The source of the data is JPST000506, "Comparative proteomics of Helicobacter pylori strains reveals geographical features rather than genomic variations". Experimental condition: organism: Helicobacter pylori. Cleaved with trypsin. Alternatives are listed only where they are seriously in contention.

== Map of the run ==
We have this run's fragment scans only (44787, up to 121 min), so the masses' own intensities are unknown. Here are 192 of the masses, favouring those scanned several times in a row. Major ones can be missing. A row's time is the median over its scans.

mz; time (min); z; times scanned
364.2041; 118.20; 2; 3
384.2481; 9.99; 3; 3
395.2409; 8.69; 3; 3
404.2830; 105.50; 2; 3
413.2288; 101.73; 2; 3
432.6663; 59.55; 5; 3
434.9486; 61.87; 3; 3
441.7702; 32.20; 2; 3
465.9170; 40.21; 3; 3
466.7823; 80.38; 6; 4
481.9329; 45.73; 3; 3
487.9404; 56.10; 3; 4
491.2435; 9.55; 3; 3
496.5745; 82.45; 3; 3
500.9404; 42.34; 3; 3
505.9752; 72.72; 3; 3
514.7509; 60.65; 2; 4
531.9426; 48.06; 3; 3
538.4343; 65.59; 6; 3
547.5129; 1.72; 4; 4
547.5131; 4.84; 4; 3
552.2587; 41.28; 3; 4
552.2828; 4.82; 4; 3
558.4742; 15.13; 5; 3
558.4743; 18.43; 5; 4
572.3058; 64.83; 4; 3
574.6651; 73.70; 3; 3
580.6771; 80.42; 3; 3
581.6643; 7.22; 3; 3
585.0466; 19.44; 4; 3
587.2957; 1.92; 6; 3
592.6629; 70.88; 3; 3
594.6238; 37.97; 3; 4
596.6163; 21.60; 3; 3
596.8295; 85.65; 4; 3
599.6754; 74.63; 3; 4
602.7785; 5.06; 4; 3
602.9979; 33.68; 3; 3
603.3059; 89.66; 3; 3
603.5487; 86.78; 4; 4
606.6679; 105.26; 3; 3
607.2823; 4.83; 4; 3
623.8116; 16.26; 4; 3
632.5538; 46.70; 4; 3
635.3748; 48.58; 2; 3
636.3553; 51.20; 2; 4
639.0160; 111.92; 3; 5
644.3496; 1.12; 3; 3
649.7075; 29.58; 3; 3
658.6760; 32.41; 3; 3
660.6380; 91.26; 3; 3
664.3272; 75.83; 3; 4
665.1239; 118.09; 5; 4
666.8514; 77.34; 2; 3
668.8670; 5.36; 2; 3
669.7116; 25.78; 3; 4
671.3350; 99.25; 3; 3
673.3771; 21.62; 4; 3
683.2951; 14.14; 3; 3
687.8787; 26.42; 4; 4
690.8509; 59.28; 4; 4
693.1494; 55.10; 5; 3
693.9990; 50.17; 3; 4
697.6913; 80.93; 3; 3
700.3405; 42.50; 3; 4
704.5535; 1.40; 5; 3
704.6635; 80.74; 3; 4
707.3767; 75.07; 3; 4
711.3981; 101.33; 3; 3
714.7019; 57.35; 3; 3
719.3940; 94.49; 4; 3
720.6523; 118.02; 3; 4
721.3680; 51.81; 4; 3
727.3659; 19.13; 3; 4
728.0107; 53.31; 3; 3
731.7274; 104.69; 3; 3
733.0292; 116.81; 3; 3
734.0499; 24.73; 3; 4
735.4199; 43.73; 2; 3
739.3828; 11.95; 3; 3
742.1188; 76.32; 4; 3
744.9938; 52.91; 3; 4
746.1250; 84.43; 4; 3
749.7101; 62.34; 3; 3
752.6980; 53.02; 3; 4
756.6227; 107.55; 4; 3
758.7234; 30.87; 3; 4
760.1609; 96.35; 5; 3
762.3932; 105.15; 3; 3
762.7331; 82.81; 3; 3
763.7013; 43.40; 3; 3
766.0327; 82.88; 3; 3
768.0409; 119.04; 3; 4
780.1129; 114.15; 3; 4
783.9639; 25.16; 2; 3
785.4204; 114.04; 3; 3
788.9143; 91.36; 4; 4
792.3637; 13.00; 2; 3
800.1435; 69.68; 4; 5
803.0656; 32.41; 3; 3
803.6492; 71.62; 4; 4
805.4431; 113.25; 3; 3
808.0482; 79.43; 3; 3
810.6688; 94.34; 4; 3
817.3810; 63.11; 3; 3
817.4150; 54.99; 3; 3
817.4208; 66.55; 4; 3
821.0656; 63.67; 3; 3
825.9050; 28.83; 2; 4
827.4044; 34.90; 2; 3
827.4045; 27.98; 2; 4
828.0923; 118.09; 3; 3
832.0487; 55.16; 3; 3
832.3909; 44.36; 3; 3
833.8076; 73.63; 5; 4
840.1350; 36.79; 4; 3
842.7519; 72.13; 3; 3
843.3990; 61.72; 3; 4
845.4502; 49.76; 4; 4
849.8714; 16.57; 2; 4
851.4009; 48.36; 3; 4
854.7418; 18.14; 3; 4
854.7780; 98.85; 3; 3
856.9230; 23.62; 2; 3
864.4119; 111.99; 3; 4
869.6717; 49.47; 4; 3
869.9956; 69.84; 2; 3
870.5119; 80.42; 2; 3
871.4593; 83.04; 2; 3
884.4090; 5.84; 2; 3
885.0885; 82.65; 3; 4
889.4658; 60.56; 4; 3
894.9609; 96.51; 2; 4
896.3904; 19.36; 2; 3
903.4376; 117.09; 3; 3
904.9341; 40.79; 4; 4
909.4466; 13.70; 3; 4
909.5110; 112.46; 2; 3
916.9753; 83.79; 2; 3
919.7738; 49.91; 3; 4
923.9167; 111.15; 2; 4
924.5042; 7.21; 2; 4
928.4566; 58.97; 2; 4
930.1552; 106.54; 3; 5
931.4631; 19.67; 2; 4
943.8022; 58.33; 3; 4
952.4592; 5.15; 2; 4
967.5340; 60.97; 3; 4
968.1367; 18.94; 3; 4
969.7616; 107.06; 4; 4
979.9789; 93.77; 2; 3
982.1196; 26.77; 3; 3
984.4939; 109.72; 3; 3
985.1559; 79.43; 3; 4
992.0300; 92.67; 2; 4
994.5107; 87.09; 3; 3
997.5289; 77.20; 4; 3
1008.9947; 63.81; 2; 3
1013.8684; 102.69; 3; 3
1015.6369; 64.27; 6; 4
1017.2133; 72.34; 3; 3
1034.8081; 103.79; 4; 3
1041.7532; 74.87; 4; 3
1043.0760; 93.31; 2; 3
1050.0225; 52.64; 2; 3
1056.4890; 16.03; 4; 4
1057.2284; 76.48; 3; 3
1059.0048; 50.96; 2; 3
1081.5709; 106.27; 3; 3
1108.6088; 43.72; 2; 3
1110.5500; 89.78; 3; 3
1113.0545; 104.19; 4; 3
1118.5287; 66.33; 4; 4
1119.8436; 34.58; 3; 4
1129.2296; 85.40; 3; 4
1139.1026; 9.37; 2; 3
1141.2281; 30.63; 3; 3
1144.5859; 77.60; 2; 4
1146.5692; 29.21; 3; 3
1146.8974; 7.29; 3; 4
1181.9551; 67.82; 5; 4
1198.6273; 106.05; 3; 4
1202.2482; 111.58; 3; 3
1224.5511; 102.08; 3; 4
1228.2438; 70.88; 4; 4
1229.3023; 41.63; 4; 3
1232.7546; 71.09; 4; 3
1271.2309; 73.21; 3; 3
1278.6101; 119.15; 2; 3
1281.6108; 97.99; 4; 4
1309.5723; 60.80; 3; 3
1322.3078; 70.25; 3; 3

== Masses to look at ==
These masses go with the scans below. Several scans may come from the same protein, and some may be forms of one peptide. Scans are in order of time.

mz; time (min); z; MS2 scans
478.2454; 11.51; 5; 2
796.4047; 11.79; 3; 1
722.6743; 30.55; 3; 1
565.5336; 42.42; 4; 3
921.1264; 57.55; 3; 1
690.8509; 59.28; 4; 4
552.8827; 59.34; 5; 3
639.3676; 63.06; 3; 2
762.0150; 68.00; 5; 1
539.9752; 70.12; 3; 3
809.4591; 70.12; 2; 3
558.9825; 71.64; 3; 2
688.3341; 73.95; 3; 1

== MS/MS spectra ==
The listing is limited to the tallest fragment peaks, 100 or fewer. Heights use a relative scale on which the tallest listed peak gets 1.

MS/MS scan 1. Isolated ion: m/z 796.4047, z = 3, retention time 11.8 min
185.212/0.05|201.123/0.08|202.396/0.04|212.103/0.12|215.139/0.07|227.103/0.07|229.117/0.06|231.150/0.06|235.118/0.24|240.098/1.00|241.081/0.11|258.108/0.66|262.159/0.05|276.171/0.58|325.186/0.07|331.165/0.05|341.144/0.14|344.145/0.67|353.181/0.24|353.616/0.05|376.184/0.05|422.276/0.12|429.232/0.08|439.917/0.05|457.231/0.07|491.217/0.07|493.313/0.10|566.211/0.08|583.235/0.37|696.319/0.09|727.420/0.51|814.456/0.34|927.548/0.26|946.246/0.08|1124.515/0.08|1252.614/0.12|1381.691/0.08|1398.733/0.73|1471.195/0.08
Shortlist:
  EQLDDIFKPENMLSPHAFKK, probable
Assigned peaks: b2-H2O+ at 240.098; int(LDD) at 344.145; b2+ at 258.108; int(FK) at 276.171; y6+ at 727.420; b5-H2O+ at 583.235; y7+ at 814.456; y8+ at 927.548; b3-H2O+ at 353.181; int(PH) at 235.118; int(PEN) at 341.144; y3+ at 422.276; b2-NH3+ at 241.081; y4+ at 493.313; b6-H2O+ at 696.319; y12-NH3+ at 1381.691; int(LS) at 201.123; int(LDDI) at 457.231; int(DDIF) at 491.217; int(PE) at 227.103; int(LD) at 229.117; int(DIF) at 376.184

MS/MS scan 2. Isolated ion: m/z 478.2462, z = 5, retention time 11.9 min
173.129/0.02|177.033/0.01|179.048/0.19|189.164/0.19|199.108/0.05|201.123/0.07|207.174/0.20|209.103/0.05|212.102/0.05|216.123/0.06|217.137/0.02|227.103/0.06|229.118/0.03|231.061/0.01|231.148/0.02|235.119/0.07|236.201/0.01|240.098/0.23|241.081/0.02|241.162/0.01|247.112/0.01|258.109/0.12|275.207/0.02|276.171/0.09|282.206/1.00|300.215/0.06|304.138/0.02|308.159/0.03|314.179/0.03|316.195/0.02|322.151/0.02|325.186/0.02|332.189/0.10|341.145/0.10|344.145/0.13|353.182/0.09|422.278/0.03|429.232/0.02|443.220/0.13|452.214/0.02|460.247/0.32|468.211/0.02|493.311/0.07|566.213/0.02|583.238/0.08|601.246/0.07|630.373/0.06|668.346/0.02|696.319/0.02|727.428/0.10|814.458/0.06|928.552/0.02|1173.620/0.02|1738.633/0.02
The same neutral mass as scan 1, at another charge and at about the same time. Shared peaks include that scan's b2+, y3+, y4+, y6+ and y7+.
Shortlist:
  EQLDDIFKPENMLSPHAFKK, probable
Assigned peaks: b2-H2O+ at 240.098; int(LDD) at 344.145; b2+ at 258.109; int(PEN) at 341.145; y6+ at 727.428; b3-H2O+ at 353.182; b5-H2O+ at 583.238; b5+ at 601.246; y4+ at 493.311; y5+ at 630.373; y7+ at 814.458; y3+ at 422.278; y2+ at 275.207; int(SPH-H2O) at 304.138; b2-NH3+ at 241.081; b4-H2O+ at 468.211; int(SPH) at 322.151; b6-H2O+ at 696.319

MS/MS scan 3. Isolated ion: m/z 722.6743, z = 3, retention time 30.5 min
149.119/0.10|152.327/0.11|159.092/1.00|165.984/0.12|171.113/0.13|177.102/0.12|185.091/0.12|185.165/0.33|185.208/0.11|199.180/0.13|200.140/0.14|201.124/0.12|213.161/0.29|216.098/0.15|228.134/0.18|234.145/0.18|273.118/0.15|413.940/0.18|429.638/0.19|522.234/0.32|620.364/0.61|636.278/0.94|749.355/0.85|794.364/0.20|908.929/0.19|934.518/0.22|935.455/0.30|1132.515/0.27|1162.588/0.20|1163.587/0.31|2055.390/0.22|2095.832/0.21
Shortlist:
  VLATDMC(+57.02)NVGAVWLNGSC(+57.02)AK, probable
Assigned peaks: imm(W) at 159.092; y6+ at 636.278; y7+ at 749.355; a2+ at 185.165; y5+ at 522.234; y8+ at 935.455; b2+ at 213.161; b11+ at 1132.515; y11+ at 1162.588; int(LN) at 228.134; y2-H2O+ at 200.140; int(AV) at 171.113; y2-NH3+ at 201.124

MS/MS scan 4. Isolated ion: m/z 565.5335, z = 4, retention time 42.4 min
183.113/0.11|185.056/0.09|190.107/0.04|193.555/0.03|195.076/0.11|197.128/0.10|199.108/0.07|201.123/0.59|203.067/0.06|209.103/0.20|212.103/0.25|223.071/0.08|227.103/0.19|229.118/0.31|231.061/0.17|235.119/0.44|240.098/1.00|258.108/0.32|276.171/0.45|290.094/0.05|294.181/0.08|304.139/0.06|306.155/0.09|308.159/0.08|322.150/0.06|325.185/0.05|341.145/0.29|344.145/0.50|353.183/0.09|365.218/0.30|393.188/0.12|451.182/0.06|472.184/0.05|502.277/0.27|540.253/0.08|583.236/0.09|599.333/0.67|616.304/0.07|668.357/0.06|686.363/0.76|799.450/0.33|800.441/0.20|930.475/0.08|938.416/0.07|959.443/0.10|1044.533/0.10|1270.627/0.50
Against scan 1, the neutral mass is about 128.09 Da lighter. The peaks in common include that scan's b2+. Moved by the same mass: scan 1's y3+ to 294.181 (y2+ here), y4+ to 365.218 (y3+ here), y6+ to 599.333 (y5+ here), y7+ to 686.363 (y6+ here), y8+ to 799.450 (y7+ here).
Shortlist:
  EQLDDIFKPENMLSPHAFK, secure
Assigned peaks: b2-H2O+ at 240.098; y6+ at 686.363; y5+ at 599.333; int(LS) at 201.123; y11+ at 1270.627; int(LDD) at 344.145; y2-H2O+ at 276.171; int(PH) at 235.119; y7+ at 799.450; b2+ at 258.108; int(LD) at 229.118; y3+ at 365.218; int(PEN) at 341.145; y4+ at 502.277; int(HA) at 209.103; int(PE) at 227.103; int(DD) at 231.061; int(SPHA) at 393.188; y3++ at 183.113; y9+ at 1044.533; int(PHA) at 306.155; b5-H2O+ at 583.236; b3-H2O+ at 353.183; y8+ at 930.475; y2+ at 294.181; int(PE-CO) at 199.108; int(SPH-H2O) at 304.139; int(SPH) at 322.150; int(DD-CO) at 203.067; y6-H2O+ at 668.357; int(PENM) at 472.184

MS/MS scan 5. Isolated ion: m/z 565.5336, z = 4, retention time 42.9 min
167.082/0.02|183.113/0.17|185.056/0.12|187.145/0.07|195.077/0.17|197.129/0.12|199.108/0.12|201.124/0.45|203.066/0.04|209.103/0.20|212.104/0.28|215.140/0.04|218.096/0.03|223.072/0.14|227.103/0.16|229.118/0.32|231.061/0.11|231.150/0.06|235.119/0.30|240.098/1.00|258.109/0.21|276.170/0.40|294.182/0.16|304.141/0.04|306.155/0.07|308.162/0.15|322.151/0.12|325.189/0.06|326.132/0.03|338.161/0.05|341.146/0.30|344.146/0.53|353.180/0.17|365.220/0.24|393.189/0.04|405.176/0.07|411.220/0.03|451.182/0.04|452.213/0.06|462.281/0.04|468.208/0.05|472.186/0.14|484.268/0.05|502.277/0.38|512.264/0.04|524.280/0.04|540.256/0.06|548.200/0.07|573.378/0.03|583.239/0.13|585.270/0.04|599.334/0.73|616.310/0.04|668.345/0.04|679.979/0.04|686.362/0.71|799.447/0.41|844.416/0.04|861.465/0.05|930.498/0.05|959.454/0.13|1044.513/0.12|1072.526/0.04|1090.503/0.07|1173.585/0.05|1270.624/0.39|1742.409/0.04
Same precursor as scan 4. Shared peaks include scan 4's y2+, y3+, y3++, y4+, y5+, y6+, y7+ and y11+.
Shortlist:
  EQLDDIFKPENMLSPHAFK, secure
Assigned peaks: b2-H2O+ at 240.098; y5+ at 599.334; y6+ at 686.362; int(LDD) at 344.146; int(LS) at 201.124; y7+ at 799.447; y2-H2O+ at 276.170; y11+ at 1270.624; y4+ at 502.277; int(LD) at 229.118; int(PEN) at 341.146; int(PH) at 235.119; y3+ at 365.220; b2+ at 258.109; int(HA) at 209.103; b3-H2O+ at 353.180; y3++ at 183.113; int(PE) at 227.103; y2+ at 294.182; int(PENM) at 472.186; b5-H2O+ at 583.239; int(PE-CO) at 199.108; int(SPH) at 322.151; int(DD) at 231.061; int(PHA) at 306.155; b4-H2O+ at 468.208; y10+ at 1173.585; y8+ at 930.498; y4-H2O+ at 484.268; int(PENML) at 585.270; y6-H2O+ at 668.345; int(SPHA) at 393.189; int(DD-CO) at 203.066; int(SPH-H2O) at 304.141

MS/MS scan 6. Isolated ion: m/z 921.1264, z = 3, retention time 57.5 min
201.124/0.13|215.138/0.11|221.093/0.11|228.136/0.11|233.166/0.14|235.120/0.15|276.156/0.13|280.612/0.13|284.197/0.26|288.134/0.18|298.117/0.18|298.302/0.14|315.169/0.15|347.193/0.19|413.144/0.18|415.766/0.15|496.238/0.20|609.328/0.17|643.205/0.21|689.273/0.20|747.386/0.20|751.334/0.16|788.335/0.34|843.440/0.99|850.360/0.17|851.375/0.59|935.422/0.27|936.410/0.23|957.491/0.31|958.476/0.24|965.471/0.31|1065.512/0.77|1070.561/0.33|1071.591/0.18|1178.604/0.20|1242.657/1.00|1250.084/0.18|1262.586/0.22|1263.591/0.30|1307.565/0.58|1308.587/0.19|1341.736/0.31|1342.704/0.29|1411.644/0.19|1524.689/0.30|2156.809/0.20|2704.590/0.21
Shortlist:
  IC(+57.02)HDYVFN(+0.98)SIGIVTALNPHIGYEK, probable
Assigned peaks: y11+ at 1242.657; y7+ at 843.440; b11+ at 1307.565; b6+ at 788.335; y9+ at 1070.561; y12+ at 1341.736; y8+ at 957.491; b7+ at 935.422; int(IGI) at 284.197; b5+ at 689.273; y4+ at 496.238; y5+ at 609.328; y2+ at 276.156

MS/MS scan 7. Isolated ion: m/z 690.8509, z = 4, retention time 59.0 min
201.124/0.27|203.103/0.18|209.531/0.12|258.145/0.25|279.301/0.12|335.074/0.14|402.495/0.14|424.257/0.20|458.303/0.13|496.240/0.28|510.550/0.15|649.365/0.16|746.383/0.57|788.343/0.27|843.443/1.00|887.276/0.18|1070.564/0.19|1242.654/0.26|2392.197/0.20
Relative to scan 6, this peptide measures about 0.98 Da lighter. Recurring here: scan 6's b6+, y4+, y7+, y9+ and y11+.
Shortlist:
  IC(+57.02)HDYVFNSIGIVTALNPHIGYEK, probable
Assigned peaks: y7+ at 843.443; y6+ at 746.383; y4+ at 496.240; int(SI) at 201.124; b6+ at 788.343; y11+ at 1242.654; y2-H2O+ at 258.145; y9+ at 1070.564

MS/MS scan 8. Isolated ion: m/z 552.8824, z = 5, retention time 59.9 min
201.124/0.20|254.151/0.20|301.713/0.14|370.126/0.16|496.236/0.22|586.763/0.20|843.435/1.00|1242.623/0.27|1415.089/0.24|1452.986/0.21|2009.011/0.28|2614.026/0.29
Shortlist:
  IC(+57.02)HDYVFNSIGIVTALNPHIGYEK, uncertain
Assigned peaks: y7+ at 843.435; y11+ at 1242.623; y4+ at 496.236; int(SI) at 201.124

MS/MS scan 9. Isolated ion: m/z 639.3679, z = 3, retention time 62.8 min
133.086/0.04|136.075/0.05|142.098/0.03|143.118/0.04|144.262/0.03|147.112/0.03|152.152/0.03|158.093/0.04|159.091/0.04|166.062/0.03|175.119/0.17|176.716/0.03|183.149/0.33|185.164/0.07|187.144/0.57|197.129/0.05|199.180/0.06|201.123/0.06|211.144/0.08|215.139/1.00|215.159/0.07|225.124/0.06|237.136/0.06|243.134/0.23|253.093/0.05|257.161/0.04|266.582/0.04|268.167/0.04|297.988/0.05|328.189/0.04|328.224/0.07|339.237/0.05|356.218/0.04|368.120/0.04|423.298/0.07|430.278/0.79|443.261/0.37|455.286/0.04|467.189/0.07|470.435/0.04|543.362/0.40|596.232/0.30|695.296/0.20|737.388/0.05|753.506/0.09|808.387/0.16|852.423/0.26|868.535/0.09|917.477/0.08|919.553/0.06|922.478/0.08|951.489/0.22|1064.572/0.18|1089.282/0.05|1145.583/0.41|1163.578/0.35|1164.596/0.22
Shortlist:
  ELLIVHDDLDLPLGVVR, probable
Assigned peaks: a2+ at 215.139; y4+ at 430.278; b10-H2O+ at 1145.583; y5+ at 543.362; int(LP-CO) at 183.149; b2+ at 243.134; y1+ at 175.119; y7+ at 753.506; y8+ at 868.535; b8-H2O+ at 917.477; int(LP) at 211.144; int(VHDD) at 467.189; a3+ at 328.224; b2-H2O+ at 225.124; int(VH) at 237.136; int(HD) at 253.093; b3+ at 356.218; int(HDD) at 368.120; int(PLG) at 268.167; y2-NH3+ at 257.161; y1-NH3+ at 158.093
Probably mixed in: TLLVDFFPQAK/2 at m/z 639.86, with y1+ at 147.112; y4+ at 443.261; y7+ at 852.423; y8+ at 951.489; y9+ at 1064.572

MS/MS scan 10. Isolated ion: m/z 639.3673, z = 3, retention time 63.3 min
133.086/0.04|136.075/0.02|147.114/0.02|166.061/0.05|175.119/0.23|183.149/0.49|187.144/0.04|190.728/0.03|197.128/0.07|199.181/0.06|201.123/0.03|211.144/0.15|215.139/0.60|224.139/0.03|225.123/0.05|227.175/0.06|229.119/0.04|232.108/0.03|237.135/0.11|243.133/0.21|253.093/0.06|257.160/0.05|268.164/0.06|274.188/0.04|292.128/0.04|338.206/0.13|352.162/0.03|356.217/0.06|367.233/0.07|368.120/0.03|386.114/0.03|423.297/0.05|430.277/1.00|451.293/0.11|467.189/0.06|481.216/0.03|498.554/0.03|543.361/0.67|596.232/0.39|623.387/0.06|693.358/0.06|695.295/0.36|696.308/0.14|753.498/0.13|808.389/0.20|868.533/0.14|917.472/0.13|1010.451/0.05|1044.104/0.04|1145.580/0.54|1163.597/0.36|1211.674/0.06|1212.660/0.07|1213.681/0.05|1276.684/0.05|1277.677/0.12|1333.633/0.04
The same precursor as scan 9. Shared peaks include that scan's b2+, b3+, y1+, y4+, y5+, y7+ and y8+.
Shortlist:
  ELLIVHDDLDLPLGVVR, secure
Assigned peaks: y4+ at 430.277; y5+ at 543.361; a2+ at 215.139; b10-H2O+ at 1145.580; int(LP-CO) at 183.149; b10+ at 1163.597; y1+ at 175.119; b2+ at 243.133; int(LP) at 211.144; y8+ at 868.533; b8-H2O+ at 917.472; b3-H2O+ at 338.206; y7+ at 753.498; b4-H2O+ at 451.293; int(VH) at 237.135; int(PLGV) at 367.233; int(LL) at 227.175; y6-NH3+ at 623.387; y11+ at 1211.674; int(LL-CO) at 199.181; int(HD) at 253.093; b3+ at 356.217; int(PLG) at 268.164; int(VHDD) at 467.189; b11+ at 1276.684; b2-H2O+ at 225.123; y2-NH3+ at 257.160; y2+ at 274.188; int(DL) at 229.119; int(DL-CO) at 201.123; int(VHD) at 352.162; int(HDD) at 368.120

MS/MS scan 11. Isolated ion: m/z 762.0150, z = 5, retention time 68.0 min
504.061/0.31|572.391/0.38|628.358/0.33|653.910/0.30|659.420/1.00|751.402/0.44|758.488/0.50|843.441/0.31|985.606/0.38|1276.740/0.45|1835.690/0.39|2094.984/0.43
Shortlist:
  KIQEVTGRPFVMANNLIEATQSTGAYVQVSGVLKR as its M+1 isotope, uncertain
Assigned peaks: y6+ at 659.420; y7+ at 758.488; y12+ at 1276.740; y9+ at 985.606; y5+ at 572.391; b11++ at 628.358; b15++ at 843.441

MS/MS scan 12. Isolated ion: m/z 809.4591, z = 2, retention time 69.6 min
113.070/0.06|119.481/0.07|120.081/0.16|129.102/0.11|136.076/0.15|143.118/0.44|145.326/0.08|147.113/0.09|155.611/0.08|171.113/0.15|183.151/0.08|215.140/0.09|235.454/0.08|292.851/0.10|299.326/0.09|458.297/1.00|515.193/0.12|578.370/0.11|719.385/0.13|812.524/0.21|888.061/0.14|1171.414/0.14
Shortlist:
  GIEEYTILQIPTLK, probable
Assigned peaks: y4+ at 458.297; a2+ at 143.118; y7+ at 812.524; imm(Y) at 136.076; b2+ at 171.113; y1-H2O+ at 129.102; int(TI) at 215.140; y1+ at 147.113

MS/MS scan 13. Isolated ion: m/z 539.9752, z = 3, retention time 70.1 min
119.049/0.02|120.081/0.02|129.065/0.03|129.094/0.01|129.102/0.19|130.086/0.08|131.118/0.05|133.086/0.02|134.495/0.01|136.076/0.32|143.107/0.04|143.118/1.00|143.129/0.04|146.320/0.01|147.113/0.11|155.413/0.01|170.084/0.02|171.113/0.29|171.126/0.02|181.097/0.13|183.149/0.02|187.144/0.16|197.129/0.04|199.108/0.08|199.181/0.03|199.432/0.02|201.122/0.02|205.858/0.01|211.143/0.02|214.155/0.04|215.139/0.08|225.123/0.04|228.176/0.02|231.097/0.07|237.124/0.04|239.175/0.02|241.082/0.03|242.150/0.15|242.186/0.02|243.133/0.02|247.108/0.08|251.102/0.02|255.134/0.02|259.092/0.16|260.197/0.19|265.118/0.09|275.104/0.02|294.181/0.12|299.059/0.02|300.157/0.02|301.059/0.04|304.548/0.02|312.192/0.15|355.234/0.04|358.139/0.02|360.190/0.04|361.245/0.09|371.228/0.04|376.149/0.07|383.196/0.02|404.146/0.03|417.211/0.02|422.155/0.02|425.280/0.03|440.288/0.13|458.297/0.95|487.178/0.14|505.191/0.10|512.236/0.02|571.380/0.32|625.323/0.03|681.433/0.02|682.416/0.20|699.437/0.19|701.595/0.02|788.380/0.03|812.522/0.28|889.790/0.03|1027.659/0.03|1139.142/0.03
The same neutral mass as scan 12, at another charge. Shared peaks include scan 12's b2+, y1+, y4+ and y7+.
Shortlist:
  GIEEYTILQIPTLK, secure
Assigned peaks: a2+ at 143.118; y4+ at 458.297; y5+ at 571.380; imm(Y) at 136.076; b2+ at 171.113; y7+ at 812.522; y6-NH3+ at 682.416; y1-H2O+ at 129.102; y2+ at 260.197; y6+ at 699.437; int(EE) at 259.092; int(TI-CO) at 187.144; int(LQ) at 242.150; int(IPT) at 312.192; y4-H2O+ at 440.288; int(PT-H2O) at 181.097; int(IPT-H2O) at 294.181; y1+ at 147.113; int(YT) at 265.118; y3+ at 361.245; int(TI) at 215.139; int(YT-H2O) at 247.108; int(PT) at 199.108; y1-NH3+ at 130.086; int(EE-CO) at 231.097; int(TI-H2O) at 197.129; int(YT-CO) at 237.124; int(LQ-CO) at 214.155; int(IE-H2O) at 225.123; int(ILQ) at 355.234; int(EE-H2O) at 241.082; b7-H2O+ at 788.380; int(EEY-H2O) at 404.146; int(EEY) at 422.155; b3+ at 300.157; y6-H2O+ at 681.433; int(IP) at 211.143; int(IE) at 243.133; y2-H2O+ at 242.186; int(IP-CO) at 183.149

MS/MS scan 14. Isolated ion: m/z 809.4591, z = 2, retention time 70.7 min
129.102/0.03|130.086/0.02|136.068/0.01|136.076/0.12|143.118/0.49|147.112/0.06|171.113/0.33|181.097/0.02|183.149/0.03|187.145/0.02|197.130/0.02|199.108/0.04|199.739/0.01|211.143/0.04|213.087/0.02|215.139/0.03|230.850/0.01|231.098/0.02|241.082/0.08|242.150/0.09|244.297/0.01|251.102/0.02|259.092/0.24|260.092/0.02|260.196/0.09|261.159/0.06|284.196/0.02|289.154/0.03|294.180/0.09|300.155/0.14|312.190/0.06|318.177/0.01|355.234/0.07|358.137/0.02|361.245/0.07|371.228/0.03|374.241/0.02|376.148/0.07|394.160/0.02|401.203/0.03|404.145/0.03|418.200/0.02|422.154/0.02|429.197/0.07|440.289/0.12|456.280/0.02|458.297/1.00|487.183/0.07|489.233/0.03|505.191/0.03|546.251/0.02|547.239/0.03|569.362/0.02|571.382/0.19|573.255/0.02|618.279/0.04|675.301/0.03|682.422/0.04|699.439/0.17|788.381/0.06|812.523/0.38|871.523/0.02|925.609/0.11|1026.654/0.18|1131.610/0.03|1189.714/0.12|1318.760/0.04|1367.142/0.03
Same precursor as scan 12. The peaks in common include that scan's b2+, y1+, y4+ and y7+.
Shortlist:
  GIEEYTILQIPTLK, secure
Assigned peaks: y4+ at 458.297; a2+ at 143.118; y7+ at 812.523; b2+ at 171.113; int(EE) at 259.092; y5+ at 571.382; y9+ at 1026.654; y6+ at 699.439; b3+ at 300.155; y10+ at 1189.714; imm(Y) at 136.076; y4-H2O+ at 440.289; y8+ at 925.609; y2+ at 260.196; int(LQ) at 242.150; int(IPT-H2O) at 294.180; int(EE-H2O) at 241.082; b4+ at 429.197; int(ILQ) at 355.234; y3+ at 361.245; y1+ at 147.112; b7-H2O+ at 788.381; int(IPT) at 312.190; y11+ at 1318.760; int(IP) at 211.143; int(PT) at 199.108; int(IP-CO) at 183.149; int(EEY-H2O) at 404.145; y1-H2O+ at 129.102; a4+ at 401.203; int(TI) at 215.139; b6-H2O+ at 675.301; y1-NH3+ at 130.086; int(EEY) at 422.154; int(EYT) at 394.160; int(PT-H2O) at 181.097; int(TI-CO) at 187.145; int(EE-CO) at 231.098; int(TILQ) at 456.280; int(TI-H2O) at 197.130
Probably mixed in: DYPLMEVGIVELNK/2 at m/z 810.42, with y3+ at 374.241; b3+ at 376.148; b4+ at 489.233; y8+ at 871.523; y10+ at 1131.610

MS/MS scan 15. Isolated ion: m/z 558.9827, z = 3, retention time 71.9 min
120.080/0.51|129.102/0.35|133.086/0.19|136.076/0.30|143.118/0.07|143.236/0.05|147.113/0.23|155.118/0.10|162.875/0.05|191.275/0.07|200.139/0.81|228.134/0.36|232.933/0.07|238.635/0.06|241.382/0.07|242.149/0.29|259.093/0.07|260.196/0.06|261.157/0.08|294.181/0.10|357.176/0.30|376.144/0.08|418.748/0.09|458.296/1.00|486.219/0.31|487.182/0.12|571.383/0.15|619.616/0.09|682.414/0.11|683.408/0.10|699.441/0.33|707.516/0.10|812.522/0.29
Against scan 13, this peptide measures about 57.02 Da heavier. Recurring here: that scan's y1+, y2+, y4+, y5+, y6+ and y7+. Shifted by that mass: that scan's b2+ to 228.134, b3+ to 357.176.
Shortlist:
  (+57.02)-GIEEYTILQIPTLK, favoured
Assigned peaks: y4+ at 458.296; a2+ at 200.139; b2+ at 228.134; y1-H2O+ at 129.102; y6+ at 699.441; b4+ at 486.219; b3+ at 357.176; imm(Y) at 136.076; int(LQ) at 242.149; y7+ at 812.522; y1+ at 147.113; y5+ at 571.383; y6-NH3+ at 682.414; int(EE) at 259.093; y2+ at 260.196

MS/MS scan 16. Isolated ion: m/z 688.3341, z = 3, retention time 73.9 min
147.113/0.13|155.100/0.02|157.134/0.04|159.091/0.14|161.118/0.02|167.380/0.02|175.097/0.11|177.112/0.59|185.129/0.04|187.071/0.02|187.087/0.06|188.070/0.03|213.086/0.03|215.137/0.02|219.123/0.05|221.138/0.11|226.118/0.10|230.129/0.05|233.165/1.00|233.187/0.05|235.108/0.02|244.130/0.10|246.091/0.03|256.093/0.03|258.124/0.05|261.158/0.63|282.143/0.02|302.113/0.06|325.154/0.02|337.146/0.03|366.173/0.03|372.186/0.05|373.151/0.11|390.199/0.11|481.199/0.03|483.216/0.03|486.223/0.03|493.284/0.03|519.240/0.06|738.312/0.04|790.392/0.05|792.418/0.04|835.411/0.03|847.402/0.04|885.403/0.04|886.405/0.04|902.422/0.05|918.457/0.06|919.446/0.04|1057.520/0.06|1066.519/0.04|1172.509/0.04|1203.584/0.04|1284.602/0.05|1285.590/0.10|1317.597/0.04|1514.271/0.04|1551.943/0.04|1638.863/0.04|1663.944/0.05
Shortlist:
  FLAWDLDHFQSALEENK, probable
Assigned peaks: a2+ at 233.165; b2+ at 261.158; imm(W) at 159.091; y1+ at 147.113; int(AWD) at 373.151; y3+ at 390.199; y2-NH3+ at 244.130; int(WD) at 302.113; y3-NH3++ at 187.087; y8+ at 918.457; y4+ at 519.240; int(AW) at 258.124; y7+ at 790.392; y3-H2O+ at 372.186; int(AW-CO) at 230.129; int(LA) at 185.129; y11+ at 1317.597; int(LA-CO) at 157.134; int(LDH) at 366.173

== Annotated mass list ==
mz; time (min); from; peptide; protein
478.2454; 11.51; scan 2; EQLDDIFKPENMLSPHAFKK; aspA
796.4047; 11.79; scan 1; EQLDDIFKPENMLSPHAFKK; aspA
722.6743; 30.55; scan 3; VLATDMC(+57.02)NVGAVWLNGSC(+57.02)AK; rqcP
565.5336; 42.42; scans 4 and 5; EQLDDIFKPENMLSPHAFK; aspA
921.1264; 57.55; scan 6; IC(+57.02)HDYVFN(+0.98)SIGIVTALNPHIGYEK; aspA
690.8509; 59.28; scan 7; IC(+57.02)HDYVFNSIGIVTALNPHIGYEK; aspA
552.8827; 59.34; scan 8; IC(+57.02)HDYVFNSIGIVTALNPHIGYEK (uncertain); aspA, if the peptide is right
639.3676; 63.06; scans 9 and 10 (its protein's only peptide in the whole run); ELLIVHDDLDLPLGVVR; pth (rests on one peptide)
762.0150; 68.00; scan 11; KIQEVTGRPFVMANNLIEATQSTGAYVQVSGVLKR as its M+1 isotope (uncertain); aspA, if the peptide is right
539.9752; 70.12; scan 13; GIEEYTILQIPTLK; rqcP
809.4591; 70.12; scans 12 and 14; GIEEYTILQIPTLK; rqcP
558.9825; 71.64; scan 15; (+57.02)-GIEEYTILQIPTLK (uncertain); rqcP, if the peptide is right
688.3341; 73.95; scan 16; FLAWDLDHFQSALEENK; Peptidase M23 (A0AB36S473)

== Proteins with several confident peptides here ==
- Scans 1, 2, 4, 5, 6 and 7: 3 peptides of Aspartate ammonia-lyase (aspA, P56149). These scans cover residues 395-418 and 446-465 of its 468 residues. Scans 8 and 11 may belong here too.
- Scans 3, 12, 13 and 14: 2 peptides of RQC P-site tRNA stabilizing factor (rqcP, Q9ZJJ0). These scans cover residues 17-36 and 54-67 of its 84 residues. Scan 15 may belong here too.